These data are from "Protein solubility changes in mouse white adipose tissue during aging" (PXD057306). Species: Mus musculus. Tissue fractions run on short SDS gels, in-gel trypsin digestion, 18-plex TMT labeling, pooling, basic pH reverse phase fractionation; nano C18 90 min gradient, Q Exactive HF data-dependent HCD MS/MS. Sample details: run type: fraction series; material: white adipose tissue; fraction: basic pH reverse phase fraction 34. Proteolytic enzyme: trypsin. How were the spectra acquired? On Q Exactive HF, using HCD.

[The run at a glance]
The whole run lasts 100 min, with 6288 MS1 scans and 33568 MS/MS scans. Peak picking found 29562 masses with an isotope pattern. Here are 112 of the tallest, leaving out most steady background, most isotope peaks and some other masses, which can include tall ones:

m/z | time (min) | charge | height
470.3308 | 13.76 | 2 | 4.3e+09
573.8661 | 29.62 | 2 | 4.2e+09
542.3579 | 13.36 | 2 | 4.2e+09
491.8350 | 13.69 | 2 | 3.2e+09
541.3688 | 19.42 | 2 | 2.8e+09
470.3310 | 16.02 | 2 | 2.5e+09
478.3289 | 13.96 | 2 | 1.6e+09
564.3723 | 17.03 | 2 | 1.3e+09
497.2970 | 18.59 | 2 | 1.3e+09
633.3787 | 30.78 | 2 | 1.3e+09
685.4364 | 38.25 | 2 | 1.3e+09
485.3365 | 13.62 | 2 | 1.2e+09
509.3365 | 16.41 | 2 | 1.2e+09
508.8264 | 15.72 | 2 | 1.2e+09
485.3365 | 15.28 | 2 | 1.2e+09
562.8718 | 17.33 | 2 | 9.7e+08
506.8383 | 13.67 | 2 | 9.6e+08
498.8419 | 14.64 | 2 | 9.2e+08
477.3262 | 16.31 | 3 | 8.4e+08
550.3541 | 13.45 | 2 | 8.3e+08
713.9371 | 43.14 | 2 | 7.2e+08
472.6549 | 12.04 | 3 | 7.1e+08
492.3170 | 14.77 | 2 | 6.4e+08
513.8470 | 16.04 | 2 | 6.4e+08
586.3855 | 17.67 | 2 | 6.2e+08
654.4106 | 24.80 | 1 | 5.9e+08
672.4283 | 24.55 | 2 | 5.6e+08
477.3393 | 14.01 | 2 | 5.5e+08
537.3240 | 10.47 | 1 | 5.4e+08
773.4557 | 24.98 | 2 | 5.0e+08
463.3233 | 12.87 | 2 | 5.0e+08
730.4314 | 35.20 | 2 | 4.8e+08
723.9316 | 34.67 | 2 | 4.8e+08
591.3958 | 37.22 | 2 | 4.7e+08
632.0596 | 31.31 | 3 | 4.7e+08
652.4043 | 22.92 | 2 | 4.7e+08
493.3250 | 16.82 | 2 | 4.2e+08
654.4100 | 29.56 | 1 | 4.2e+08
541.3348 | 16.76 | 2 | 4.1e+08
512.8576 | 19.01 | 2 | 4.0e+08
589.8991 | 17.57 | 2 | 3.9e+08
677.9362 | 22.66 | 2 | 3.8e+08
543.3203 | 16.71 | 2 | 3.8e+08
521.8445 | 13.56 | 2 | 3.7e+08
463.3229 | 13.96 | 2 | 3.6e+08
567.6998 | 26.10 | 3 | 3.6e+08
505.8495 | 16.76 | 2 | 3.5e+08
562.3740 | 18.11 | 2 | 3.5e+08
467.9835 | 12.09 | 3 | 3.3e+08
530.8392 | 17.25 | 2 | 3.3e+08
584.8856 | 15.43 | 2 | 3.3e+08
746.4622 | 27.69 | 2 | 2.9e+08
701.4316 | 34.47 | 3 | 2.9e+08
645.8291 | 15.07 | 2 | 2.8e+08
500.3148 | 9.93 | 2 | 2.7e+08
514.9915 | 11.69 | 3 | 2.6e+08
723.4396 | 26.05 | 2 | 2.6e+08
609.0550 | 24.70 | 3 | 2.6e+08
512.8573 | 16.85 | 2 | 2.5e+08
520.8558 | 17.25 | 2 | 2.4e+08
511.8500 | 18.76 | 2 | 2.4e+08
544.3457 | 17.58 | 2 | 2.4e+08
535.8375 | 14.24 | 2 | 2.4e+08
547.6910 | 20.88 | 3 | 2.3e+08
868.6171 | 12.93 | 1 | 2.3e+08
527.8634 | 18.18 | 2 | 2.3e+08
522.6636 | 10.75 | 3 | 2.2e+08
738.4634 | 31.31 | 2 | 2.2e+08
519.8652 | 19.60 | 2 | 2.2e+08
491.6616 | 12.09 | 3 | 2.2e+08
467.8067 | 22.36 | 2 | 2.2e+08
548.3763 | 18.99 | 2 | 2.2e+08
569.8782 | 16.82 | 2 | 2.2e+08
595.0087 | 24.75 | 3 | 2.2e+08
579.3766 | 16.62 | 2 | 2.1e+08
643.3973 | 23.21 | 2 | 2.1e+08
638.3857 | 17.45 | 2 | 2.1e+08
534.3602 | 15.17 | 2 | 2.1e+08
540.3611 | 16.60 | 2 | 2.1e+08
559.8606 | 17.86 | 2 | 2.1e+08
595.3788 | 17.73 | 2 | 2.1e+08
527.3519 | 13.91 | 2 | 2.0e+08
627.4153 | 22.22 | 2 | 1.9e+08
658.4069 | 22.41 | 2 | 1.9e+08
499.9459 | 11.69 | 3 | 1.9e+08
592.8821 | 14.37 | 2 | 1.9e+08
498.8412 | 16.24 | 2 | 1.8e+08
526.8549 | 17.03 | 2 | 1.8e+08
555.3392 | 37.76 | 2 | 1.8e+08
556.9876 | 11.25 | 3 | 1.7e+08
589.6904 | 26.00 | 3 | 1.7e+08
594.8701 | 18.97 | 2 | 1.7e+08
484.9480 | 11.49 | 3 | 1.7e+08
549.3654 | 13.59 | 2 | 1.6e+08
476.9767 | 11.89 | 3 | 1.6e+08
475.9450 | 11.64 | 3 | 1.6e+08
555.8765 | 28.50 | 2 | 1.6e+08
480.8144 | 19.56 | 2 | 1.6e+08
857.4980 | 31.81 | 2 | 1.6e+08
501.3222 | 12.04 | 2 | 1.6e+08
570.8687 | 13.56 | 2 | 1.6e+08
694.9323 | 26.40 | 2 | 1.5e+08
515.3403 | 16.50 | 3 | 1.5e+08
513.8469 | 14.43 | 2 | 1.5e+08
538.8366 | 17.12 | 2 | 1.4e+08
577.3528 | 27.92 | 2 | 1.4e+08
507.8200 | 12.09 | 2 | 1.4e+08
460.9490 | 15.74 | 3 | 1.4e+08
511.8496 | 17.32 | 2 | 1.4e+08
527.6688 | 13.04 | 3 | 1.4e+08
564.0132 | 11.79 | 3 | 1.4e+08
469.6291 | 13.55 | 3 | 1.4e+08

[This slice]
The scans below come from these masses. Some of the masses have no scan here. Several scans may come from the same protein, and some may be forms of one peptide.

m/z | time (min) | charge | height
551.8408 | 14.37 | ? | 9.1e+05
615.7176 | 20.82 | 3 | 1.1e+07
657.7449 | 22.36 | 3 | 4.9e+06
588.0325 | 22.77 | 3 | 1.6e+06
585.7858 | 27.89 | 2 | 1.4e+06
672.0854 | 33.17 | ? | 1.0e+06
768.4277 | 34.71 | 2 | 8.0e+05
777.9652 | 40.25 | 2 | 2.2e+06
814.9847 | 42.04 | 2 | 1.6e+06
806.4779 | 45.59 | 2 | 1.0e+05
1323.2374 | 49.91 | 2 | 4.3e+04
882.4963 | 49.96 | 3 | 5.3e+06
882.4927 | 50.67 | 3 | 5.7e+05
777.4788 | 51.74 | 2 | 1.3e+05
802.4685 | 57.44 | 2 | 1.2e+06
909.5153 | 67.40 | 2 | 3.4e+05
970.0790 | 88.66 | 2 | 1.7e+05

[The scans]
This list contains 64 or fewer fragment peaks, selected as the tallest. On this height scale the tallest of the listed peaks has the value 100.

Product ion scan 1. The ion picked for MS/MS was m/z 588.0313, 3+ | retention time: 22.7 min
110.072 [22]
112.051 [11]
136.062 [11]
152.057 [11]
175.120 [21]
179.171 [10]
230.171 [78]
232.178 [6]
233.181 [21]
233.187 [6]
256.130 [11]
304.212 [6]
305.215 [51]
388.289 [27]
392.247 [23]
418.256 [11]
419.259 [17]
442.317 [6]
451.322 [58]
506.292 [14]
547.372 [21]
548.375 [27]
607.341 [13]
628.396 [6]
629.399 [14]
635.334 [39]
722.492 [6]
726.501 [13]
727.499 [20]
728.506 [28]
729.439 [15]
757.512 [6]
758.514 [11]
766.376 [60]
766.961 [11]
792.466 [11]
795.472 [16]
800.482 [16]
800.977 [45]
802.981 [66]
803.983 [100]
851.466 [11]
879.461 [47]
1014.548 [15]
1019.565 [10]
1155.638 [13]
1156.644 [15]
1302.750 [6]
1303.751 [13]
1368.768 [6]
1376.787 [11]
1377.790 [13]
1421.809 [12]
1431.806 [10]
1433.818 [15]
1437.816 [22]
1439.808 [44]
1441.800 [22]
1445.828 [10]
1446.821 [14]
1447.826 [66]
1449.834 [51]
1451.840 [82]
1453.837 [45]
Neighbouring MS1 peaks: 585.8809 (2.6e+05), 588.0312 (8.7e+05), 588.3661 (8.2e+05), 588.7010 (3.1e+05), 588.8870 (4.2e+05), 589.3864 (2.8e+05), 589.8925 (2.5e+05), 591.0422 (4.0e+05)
ID: [TMTpro]-SNEMIK[TMTpro]K[TMTpro]
Probability: 0.99
Interpreted peaks: y1 at 451.322, y2++ at 442.317, b1 at 392.247, b2 at 506.292, b3 at 635.334, b4 at 766.376, b5 at 879.461, a3 at 607.341, a5 at 851.466, tag ion at 305.215

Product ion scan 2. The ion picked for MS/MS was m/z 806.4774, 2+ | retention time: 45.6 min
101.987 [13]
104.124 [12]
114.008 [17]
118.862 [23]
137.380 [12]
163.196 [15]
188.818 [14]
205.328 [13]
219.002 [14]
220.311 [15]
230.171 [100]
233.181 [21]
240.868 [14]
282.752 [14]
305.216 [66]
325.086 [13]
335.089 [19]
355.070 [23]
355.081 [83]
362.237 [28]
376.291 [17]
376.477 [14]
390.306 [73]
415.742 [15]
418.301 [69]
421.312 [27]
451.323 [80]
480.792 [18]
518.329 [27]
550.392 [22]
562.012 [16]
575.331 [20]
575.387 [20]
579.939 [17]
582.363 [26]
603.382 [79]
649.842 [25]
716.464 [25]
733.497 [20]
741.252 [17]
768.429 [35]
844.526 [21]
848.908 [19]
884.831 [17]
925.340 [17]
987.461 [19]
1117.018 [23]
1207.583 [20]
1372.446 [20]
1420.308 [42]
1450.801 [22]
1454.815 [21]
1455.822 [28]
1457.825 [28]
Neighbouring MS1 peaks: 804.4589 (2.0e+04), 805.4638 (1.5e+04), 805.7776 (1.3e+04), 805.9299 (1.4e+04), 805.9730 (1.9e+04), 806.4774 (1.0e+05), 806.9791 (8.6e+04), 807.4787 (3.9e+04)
ID: [TMTpro]-GIGALQGEMK[TMTpro]
Probability: 0.99
Interpreted peaks: y1 at 451.323, y2 at 582.363, y4 at 768.429, b1 at 362.237, b4 at 603.382, b5 at 716.464, b6 at 844.526, a4 at 575.387, tag ion at 305.216

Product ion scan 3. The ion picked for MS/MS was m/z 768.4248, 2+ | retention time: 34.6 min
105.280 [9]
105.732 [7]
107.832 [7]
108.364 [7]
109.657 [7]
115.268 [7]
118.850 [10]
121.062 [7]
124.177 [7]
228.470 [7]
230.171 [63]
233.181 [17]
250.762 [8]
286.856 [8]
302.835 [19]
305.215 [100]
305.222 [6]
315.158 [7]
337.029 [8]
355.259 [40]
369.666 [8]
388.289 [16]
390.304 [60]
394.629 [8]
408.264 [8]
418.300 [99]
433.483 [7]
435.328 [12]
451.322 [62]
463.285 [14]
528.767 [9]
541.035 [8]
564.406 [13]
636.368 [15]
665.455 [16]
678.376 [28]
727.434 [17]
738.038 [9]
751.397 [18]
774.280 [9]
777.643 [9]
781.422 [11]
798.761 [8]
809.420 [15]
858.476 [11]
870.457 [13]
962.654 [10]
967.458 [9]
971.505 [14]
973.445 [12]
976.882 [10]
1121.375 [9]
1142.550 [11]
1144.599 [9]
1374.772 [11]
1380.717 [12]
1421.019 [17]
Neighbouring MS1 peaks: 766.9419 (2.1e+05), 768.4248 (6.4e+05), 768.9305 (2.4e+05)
ID: [TMTpro]-SATNMFEK[TMTpro]
Probability: 0.98
Interpreted peaks: y1 at 451.322, y3 at 727.434, y4 at 858.476, y7 at 1144.599, b2 at 463.285, b4 at 678.376, b5 at 809.420, a5 at 781.422, tag ion at 305.215

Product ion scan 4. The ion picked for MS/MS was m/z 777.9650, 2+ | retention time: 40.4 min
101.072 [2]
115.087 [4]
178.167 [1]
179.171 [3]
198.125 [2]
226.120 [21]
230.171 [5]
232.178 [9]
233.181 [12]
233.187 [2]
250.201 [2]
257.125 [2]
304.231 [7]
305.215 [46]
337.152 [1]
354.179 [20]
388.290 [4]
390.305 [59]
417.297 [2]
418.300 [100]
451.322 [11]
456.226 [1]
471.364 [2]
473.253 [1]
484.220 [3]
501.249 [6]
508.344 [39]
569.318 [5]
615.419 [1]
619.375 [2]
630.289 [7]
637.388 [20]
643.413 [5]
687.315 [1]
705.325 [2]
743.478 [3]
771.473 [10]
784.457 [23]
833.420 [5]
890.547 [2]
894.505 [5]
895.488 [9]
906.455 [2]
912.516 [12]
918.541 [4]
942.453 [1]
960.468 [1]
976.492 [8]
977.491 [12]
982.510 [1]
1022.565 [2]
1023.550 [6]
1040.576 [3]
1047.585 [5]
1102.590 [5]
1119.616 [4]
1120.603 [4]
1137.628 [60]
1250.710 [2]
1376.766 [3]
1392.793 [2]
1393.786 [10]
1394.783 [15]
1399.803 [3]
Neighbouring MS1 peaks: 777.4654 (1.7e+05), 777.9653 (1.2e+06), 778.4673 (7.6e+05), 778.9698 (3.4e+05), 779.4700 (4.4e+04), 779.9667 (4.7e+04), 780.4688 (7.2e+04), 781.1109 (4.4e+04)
ID: [TMTpro]-LPQQFEGK[TMTpro]
Probability: 0.99
Interpreted peaks: y1 at 451.322, y2 at 508.344, y3 at 637.388, y4 at 784.457, y5 at 912.516, y6 at 1040.576, y7 at 1137.628, y7++ at 569.318, b1 at 418.300, b3 at 643.413, b4 at 771.473, b5 at 918.541, b6 at 1047.585, y3-H2O at 619.375, y5-H2O at 894.505, y5-NH3 at 895.488, y6-H2O at 1022.565, y6-NH3 at 1023.550, y7-H2O at 1119.616, y7-NH3 at 1120.603, a1 at 390.305, a3 at 615.419, a4 at 743.478, a5 at 890.547, int. PQ-CO at 198.125, int. PQ at 226.120, int. QQ at 257.125, int. PQQ at 354.179, int. PQQF at 501.249, int. PQQFE at 630.289, int. PQQFEG at 687.315, Imm-Q at 101.072, tag ion at 305.215

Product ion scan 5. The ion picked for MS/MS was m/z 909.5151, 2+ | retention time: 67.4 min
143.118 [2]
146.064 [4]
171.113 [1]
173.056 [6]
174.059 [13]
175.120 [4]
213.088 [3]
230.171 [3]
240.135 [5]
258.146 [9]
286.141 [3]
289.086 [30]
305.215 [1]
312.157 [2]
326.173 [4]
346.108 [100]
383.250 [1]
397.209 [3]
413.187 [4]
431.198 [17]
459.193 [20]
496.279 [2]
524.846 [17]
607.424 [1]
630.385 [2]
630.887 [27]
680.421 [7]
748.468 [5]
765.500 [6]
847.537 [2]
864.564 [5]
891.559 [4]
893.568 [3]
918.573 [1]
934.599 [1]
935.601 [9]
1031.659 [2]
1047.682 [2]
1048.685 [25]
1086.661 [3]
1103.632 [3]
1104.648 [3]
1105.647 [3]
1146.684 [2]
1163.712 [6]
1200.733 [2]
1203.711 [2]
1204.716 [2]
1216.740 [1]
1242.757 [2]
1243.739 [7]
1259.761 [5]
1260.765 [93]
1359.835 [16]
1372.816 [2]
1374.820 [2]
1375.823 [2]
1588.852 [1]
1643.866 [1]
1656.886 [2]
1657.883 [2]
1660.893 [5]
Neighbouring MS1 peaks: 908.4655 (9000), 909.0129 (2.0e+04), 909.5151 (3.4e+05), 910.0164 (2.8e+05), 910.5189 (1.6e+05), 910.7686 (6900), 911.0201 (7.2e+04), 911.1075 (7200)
ID: [Acetyl]-MDGIVPDIAVGTK[TMTpro]R
Probability: 0.99
Interpreted peaks: y1 at 175.120, y2 at 607.424, y4 at 765.500, y5 at 864.564, y6 at 935.601, y7 at 1048.685, y7++ at 524.846, y8 at 1163.712, y9 at 1260.765, y9++ at 630.887, y10 at 1359.835, y10++ at 680.421, b1 at 174.059, b2 at 289.086, b3 at 346.108, b4 at 459.193, y4-NH3 at 748.468, y5-NH3 at 847.537, y6-NH3 at 918.573, y7-NH3 at 1031.659, y8-NH3 at 1146.684, y9-H2O at 1242.757, y9-NH3 at 1243.739, a1 at 146.064, a4 at 431.198, int. GI-CO at 143.118, int. GI at 171.113, int. DG at 173.056, int. PD at 213.088, int. VGT-H2O at 240.135, int. VGT at 258.146, int. DGI at 286.141, int. VPD at 312.157, int. PDI at 326.173, int. PDIA at 397.209, int. PDIAV at 496.279, tag ion at 305.215

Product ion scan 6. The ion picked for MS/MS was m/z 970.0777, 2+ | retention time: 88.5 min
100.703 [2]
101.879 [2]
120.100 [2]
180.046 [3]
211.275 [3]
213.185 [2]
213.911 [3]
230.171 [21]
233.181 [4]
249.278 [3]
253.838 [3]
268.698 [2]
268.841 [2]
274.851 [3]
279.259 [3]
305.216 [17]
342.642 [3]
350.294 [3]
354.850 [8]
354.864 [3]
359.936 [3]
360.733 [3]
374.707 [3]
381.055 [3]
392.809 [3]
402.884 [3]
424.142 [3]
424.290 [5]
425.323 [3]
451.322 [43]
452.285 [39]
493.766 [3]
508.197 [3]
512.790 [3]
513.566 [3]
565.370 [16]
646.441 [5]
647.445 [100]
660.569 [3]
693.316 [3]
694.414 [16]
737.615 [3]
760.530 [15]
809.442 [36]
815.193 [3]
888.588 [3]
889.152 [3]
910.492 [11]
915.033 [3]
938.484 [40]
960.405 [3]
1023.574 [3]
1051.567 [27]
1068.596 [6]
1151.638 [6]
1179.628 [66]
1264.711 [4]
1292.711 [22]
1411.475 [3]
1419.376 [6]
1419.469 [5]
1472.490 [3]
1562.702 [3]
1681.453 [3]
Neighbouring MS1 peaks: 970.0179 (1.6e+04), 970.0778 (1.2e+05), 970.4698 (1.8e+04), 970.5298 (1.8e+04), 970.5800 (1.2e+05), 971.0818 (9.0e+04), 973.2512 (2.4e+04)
ID: [TMTpro]-FIEDELQIPVK[TMTpro]
Probability: 0.99
Interpreted peaks: y1 at 451.322, y3 at 647.445, y4 at 760.530, y5 at 888.588, b1 at 452.285, b2 at 565.370, b3 at 694.414, b4 at 809.442, b5 at 938.484, b6 at 1051.567, b7 at 1179.628, b8 at 1292.711, a1 at 424.290, a5 at 910.492, a6 at 1023.574, a7 at 1151.638, a8 at 1264.711, tag ion at 305.216

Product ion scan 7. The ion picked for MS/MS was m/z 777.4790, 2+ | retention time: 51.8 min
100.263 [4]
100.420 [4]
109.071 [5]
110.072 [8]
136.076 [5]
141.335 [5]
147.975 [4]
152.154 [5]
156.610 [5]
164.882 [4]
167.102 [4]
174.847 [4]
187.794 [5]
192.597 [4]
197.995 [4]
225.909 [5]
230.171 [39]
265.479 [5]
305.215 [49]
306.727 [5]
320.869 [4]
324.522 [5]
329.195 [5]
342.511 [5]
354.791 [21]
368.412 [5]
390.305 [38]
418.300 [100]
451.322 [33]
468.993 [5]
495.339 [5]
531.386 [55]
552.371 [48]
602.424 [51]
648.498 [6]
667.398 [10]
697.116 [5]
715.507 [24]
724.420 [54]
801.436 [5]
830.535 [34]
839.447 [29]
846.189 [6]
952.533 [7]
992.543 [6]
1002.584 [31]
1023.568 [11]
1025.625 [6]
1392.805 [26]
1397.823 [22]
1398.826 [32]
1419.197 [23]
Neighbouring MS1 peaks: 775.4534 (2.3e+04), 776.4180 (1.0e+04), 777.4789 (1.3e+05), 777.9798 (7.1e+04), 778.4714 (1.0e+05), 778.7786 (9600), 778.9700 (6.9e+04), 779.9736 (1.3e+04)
ID: [TMTpro]-IIALDGDTK[TMTpro]
Probability: 0.99
Interpreted peaks: y1 at 451.322, y2 at 552.371, y3 at 667.398, y4 at 724.420, y5 at 839.447, y6 at 952.533, y7 at 1023.568, b1 at 418.300, b2 at 531.386, b3 at 602.424, b4 at 715.507, b5 at 830.535, b7 at 1002.584, a1 at 390.305, tag ion at 305.215

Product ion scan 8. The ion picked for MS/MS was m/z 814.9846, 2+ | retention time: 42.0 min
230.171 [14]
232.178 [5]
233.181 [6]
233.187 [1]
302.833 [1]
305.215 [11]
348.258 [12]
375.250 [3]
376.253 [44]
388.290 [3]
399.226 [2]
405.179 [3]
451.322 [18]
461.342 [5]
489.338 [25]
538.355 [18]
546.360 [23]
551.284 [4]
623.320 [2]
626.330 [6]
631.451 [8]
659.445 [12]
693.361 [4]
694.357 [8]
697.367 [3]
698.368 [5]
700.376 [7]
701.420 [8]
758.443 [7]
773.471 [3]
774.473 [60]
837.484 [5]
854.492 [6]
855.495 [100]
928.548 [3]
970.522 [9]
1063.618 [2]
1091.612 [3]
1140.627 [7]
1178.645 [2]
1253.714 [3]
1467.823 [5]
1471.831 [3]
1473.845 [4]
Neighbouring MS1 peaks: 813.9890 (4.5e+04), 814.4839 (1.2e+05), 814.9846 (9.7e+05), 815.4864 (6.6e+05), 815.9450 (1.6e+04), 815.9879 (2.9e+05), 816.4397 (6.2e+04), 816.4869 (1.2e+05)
ID: [TMTpro]-AIGIDPGYSK[TMTpro]
Probability: 0.99
Interpreted peaks: y1 at 451.322, y2 at 538.355, y3 at 701.420, y4 at 758.443, y5 at 855.495, y6 at 970.522, y8 at 1140.627, y9 at 1253.714, b1 at 376.253, b2 at 489.338, b3 at 546.360, b4 at 659.445, b5 at 774.473, b7 at 928.548, b8 at 1091.612, b9 at 1178.645, y5-H2O at 837.484, a1 at 348.258, a2 at 461.342, a4 at 631.451, a8 at 1063.618, int. IGID at 399.226, int. PGYS at 405.179, tag ion at 305.215

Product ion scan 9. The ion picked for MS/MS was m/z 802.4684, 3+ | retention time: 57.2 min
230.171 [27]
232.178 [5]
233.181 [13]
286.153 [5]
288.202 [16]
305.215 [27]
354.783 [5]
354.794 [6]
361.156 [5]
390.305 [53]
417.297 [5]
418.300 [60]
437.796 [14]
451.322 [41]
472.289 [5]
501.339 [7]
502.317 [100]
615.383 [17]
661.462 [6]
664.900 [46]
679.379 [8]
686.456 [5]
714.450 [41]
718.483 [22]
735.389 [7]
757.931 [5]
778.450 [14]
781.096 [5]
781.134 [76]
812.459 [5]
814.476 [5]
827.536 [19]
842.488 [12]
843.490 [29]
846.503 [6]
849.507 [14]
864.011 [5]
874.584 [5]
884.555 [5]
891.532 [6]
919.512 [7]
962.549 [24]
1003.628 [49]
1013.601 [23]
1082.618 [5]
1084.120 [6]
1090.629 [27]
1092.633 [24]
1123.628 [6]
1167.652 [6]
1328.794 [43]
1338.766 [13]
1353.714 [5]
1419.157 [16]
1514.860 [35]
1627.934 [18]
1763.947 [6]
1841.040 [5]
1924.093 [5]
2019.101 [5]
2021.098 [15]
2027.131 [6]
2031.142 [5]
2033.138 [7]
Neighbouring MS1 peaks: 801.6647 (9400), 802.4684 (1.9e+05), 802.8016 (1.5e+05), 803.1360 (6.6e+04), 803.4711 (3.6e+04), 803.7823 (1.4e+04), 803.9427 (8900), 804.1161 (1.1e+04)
ID: [TMTpro]-IM[Oxidation]NVIGEPIDERGPIK[TMTpro]
Probability: 0.99
Interpreted peaks: y1 at 451.322, y3 at 661.462, y4 at 718.483, y5 at 874.584, y5++ at 437.796, y6 at 1003.628, y6++ at 502.317, y9 at 1328.794, y9++ at 664.900, y11 at 1514.860, y11++ at 757.931, y12 at 1627.934, y12++ at 814.476, y13++ at 864.011, y14 at 1841.040, b1 at 418.300, b3 at 679.379, b4 at 778.450, b5 at 891.532, y15-CH4SO at 1924.093, b2-CH4SO at 501.339, b3-CH4SO at 615.383, b4-CH4SO at 714.450, b5-CH4SO at 827.536, b6-CH4SO at 884.555, b7-CH4SO at 1013.601, b10-CH4SO at 1338.766, a1 at 390.305, prec-CH4SO+++ at 781.134, int. ER at 286.153, int. M[Oxidation]NV at 361.156, tag ion at 305.215

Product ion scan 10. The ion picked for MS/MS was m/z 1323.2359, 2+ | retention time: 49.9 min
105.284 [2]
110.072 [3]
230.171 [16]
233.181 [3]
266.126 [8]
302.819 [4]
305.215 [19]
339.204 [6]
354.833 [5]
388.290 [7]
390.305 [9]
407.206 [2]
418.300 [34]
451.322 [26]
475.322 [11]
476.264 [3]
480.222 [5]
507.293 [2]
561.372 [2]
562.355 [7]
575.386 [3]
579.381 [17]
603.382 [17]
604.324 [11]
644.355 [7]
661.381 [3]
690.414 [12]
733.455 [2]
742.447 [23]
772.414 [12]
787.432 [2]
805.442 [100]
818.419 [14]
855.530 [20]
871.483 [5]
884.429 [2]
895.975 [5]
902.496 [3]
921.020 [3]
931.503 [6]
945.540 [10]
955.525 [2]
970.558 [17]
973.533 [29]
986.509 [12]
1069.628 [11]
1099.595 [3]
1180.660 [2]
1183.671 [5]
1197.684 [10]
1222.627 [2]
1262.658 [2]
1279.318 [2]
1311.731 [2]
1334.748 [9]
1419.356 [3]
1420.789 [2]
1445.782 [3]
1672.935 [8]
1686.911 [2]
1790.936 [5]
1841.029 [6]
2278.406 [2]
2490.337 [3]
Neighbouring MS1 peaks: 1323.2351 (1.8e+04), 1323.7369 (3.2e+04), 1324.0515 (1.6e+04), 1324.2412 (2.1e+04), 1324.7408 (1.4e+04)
ID: [TMTpro]-LGQSDPAPLQHQVDIYQK[TMTpro]
Probability: 0.99
Interpreted peaks: y1 at 451.322, y2 at 579.381, y3 at 742.447, y4 at 855.530, y5 at 970.558, y6 at 1069.628, y7 at 1197.684, y8 at 1334.748, y11 at 1672.935, y13 at 1841.029, y13++ at 921.020, b1 at 418.300, b2 at 475.322, b3 at 603.382, b4 at 690.414, b5 at 805.442, b6 at 902.496, b7 at 973.533, b9 at 1183.671, b10 at 1311.731, b14 at 1790.936, b14++ at 895.975, y2-H2O at 561.372, y2-NH3 at 562.355, y7-NH3 at 1180.660, y9-NH3 at 1445.782, b5-H2O at 787.432, b7-H2O at 955.525, a1 at 390.305, a3 at 575.386, a7 at 945.540, int. QH at 266.126, int. PLQ at 339.204, int. PLQH at 476.264, int. HQVD at 480.222, int. PAPLQ at 507.293, int. PLQHQ at 604.324, int. PAPLQH at 644.355, Imm-H at 110.072, tag ion at 305.215

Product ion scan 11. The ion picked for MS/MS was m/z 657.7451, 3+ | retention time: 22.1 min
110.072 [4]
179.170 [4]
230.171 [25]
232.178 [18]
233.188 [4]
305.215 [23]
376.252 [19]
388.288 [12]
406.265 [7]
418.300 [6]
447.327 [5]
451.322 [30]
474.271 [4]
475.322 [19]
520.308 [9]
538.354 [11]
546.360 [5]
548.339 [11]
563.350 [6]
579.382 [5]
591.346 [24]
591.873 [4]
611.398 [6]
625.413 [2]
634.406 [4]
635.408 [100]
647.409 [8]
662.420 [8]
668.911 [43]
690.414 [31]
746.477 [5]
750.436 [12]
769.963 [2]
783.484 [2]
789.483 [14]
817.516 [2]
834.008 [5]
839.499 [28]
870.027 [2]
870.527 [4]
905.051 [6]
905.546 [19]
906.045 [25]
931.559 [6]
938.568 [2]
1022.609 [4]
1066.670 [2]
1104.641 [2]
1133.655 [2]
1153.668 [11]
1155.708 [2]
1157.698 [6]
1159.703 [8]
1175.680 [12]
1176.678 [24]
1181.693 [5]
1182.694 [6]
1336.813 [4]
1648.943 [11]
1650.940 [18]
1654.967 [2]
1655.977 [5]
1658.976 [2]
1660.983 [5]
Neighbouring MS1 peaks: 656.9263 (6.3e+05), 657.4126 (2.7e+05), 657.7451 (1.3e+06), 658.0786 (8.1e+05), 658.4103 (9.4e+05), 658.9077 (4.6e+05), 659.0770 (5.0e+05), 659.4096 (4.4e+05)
ID: [TMTpro]-TNAVVK[TMTpro]DPSK[TMTpro]
Probability: 0.99
Interpreted peaks: y1 at 451.322, y2 at 538.354, y3 at 635.408, y4 at 750.436, y5++ at 591.873, y9++ at 783.484, b1 at 406.265, b2 at 520.308, b3 at 591.346, b4 at 690.414, b5 at 789.483, b6++ at 611.398, b7 at 1336.813, b7++ at 668.911, a3 at 563.350, a4 at 662.420, int. K[TMTpro]D at 548.339, int. VK[TMTpro]D at 647.409, int. VVK[TMTpro]D at 746.477, tag ion at 305.215

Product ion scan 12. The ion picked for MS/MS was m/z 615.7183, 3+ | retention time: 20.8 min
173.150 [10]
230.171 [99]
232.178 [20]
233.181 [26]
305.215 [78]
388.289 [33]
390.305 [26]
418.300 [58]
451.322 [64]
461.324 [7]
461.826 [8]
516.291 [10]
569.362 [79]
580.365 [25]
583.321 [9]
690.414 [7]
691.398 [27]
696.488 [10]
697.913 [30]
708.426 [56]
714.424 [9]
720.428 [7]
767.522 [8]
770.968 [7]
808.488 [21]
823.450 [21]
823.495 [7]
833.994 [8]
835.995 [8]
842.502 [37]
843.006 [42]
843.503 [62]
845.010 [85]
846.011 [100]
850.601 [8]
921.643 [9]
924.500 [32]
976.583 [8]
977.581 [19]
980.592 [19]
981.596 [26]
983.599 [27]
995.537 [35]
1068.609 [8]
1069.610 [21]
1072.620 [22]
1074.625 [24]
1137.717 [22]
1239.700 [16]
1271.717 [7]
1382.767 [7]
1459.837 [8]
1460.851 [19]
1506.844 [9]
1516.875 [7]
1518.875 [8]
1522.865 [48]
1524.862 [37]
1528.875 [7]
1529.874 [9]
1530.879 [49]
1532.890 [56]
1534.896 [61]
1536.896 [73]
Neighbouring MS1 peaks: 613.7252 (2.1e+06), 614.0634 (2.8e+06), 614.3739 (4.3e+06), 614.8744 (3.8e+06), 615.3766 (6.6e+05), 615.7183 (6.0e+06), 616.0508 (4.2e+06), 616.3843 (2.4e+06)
ID: [TMTpro]-LK[TMTpro]ATDQEK[TMTpro]
Probability: 0.99
Interpreted peaks: y1 at 451.322, y2 at 580.365, y3 at 708.426, y4 at 823.450, y5 at 924.500, y6 at 995.537, y7++ at 714.424, b1 at 418.300, b2 at 850.601, b3 at 921.643, b3++ at 461.324, b5 at 1137.717, b5++ at 569.362, b7++ at 697.913, y3-H2O at 690.414, y3-NH3 at 691.398, a1 at 390.305, int. K[TMTpro]ATD at 720.428, tag ion at 305.215, b3++ M+1 at 461.826

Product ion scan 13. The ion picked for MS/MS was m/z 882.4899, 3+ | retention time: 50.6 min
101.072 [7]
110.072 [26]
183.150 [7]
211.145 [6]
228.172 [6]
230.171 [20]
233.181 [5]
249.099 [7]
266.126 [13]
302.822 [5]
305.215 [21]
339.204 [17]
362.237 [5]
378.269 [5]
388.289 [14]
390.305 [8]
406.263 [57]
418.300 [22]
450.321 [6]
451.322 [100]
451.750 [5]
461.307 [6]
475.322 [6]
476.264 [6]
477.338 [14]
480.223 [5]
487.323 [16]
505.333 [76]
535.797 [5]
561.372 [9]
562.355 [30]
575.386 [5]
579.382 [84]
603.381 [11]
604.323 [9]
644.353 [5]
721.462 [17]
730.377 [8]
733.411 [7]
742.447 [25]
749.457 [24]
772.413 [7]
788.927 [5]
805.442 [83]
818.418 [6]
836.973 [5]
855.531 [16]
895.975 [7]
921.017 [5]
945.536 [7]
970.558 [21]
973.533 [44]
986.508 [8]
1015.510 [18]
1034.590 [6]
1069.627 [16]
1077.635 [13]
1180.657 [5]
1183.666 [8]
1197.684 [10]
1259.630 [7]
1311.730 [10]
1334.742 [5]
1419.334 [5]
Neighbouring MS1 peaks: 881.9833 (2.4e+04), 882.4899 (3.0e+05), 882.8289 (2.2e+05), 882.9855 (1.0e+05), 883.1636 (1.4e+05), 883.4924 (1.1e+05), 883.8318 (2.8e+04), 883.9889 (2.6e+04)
Same neutral mass as scan 10, in a different charge state. Recurring here: scan 10's y2, y3, y4, y5, y6, y7, y8 and y13++.
ID: [TMTpro]-LGQSDPAPLQHQVDIYQK[TMTpro]
Probability: 0.90
Interpreted peaks: y1 at 451.322, y2 at 579.382, y3 at 742.447, y4 at 855.531, y5 at 970.558, y6 at 1069.627, y7 at 1197.684, y8 at 1334.742, y11++ at 836.973, y13++ at 921.017, b1 at 418.300, b2 at 475.322, b3 at 603.381, b5 at 805.442, b7 at 973.533, b9 at 1183.666, b10 at 1311.730, b12++ at 788.927, b14++ at 895.975, y2-H2O at 561.372, y2-NH3 at 562.355, y7-NH3 at 1180.657, a1 at 390.305, a3 at 575.386, a7 at 945.536, int. PL-CO at 183.150, int. PL at 211.145, int. QH at 266.126, int. PLQ at 339.204, int. PLQH at 476.264, int. HQVD at 480.223, int. PLQHQ at 604.323, int. PAPLQH at 644.353, Imm-Q at 101.072, Imm-H at 110.072, tag ion at 305.215

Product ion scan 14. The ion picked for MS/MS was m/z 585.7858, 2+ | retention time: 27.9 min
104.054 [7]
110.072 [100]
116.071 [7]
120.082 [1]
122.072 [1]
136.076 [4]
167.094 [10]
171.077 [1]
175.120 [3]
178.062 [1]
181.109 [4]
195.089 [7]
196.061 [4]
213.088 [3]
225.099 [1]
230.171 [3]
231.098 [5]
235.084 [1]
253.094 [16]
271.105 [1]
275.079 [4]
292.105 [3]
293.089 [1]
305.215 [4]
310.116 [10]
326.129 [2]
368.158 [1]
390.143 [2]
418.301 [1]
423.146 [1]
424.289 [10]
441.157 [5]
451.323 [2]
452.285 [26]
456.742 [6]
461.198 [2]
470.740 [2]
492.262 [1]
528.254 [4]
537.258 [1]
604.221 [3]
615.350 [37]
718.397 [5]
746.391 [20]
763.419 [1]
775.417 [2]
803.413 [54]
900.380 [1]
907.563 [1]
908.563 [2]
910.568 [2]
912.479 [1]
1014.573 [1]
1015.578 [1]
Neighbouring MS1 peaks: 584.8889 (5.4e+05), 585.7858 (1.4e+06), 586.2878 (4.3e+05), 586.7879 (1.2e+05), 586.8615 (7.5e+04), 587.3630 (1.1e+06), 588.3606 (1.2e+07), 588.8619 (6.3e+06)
ID: [TMTpro]-FYMGHDP
Probability: 0.99
Interpreted peaks: y1 at 116.071, y2 at 231.098, y3 at 368.158, b1 at 452.285, b2 at 615.350, b3 at 746.391, b4 at 803.413, b5++ at 470.740, b6++ at 528.254, y2-H2O at 213.088, a1 at 424.289, a3 at 718.397, a4 at 775.417, int. GH-CO at 167.094, int. GH at 195.089, int. HD-CO at 225.099, int. HD at 253.094, int. GHD at 310.116, int. MGH at 326.129, int. MGHD at 441.157, Imm-M at 104.054, Imm-H at 110.072, Imm-F at 120.082, Imm-Y at 136.076, tag ion at 305.215

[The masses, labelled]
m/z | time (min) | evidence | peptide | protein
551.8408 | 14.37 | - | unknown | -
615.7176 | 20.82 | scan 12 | [TMTpro]-LK[TMTpro]ATDQEK[TMTpro] | Kif5b
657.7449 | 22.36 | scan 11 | [TMTpro]-TNAVVK[TMTpro]DPSK[TMTpro] | Lama2
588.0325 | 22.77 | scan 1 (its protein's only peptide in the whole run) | [TMTpro]-SNEMIK[TMTpro]K[TMTpro] | Cdo1 (rests on one peptide)
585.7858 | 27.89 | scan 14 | [TMTpro]-FYMGHDP | Ndufa6
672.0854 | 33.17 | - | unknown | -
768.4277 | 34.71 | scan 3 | [TMTpro]-SATNMFEK[TMTpro] | Chpt1
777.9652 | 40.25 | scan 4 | [TMTpro]-LPQQFEGK[TMTpro] | Lama2
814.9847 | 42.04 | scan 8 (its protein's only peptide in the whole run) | [TMTpro]-AIGIDPGYSK[TMTpro] | Sgta (rests on one peptide)
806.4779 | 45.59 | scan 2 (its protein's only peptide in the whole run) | [TMTpro]-GIGALQGEMK[TMTpro] | Cog1 (rests on one peptide)
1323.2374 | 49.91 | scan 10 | [TMTpro]-LGQSDPAPLQHQVDIYQK[TMTpro] | Tkt
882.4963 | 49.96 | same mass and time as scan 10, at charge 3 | [TMTpro]-LGQSDPAPLQHQVDIYQK[TMTpro] | Tkt
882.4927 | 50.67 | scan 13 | [TMTpro]-LGQSDPAPLQHQVDIYQK[TMTpro] | Tkt
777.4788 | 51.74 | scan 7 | [TMTpro]-IIALDGDTK[TMTpro] | Tkt
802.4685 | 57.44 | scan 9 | [TMTpro]-IM[Oxidation]NVIGEPIDERGPIK[TMTpro] | Atp5f1b
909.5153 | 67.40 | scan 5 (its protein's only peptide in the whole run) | [Acetyl]-MDGIVPDIAVGTK[TMTpro]R | Ptbp1 (rests on one peptide)
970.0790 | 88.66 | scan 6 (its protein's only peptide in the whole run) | [TMTpro]-FIEDELQIPVK[TMTpro] | Adss2 (rests on one peptide)

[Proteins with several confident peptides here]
- Scans 4 and 11: 2 peptides of Laminin subunit alpha-2 (Lama2, Q60675). These scans cover residues 1233-1240 and 2075-2084 of its 3118 residues.
- Scans 7, 10 and 13: 2 peptides of Transketolase (Tkt, P40142). These scans cover residues 187-204 and 335-343 of its 623 residues.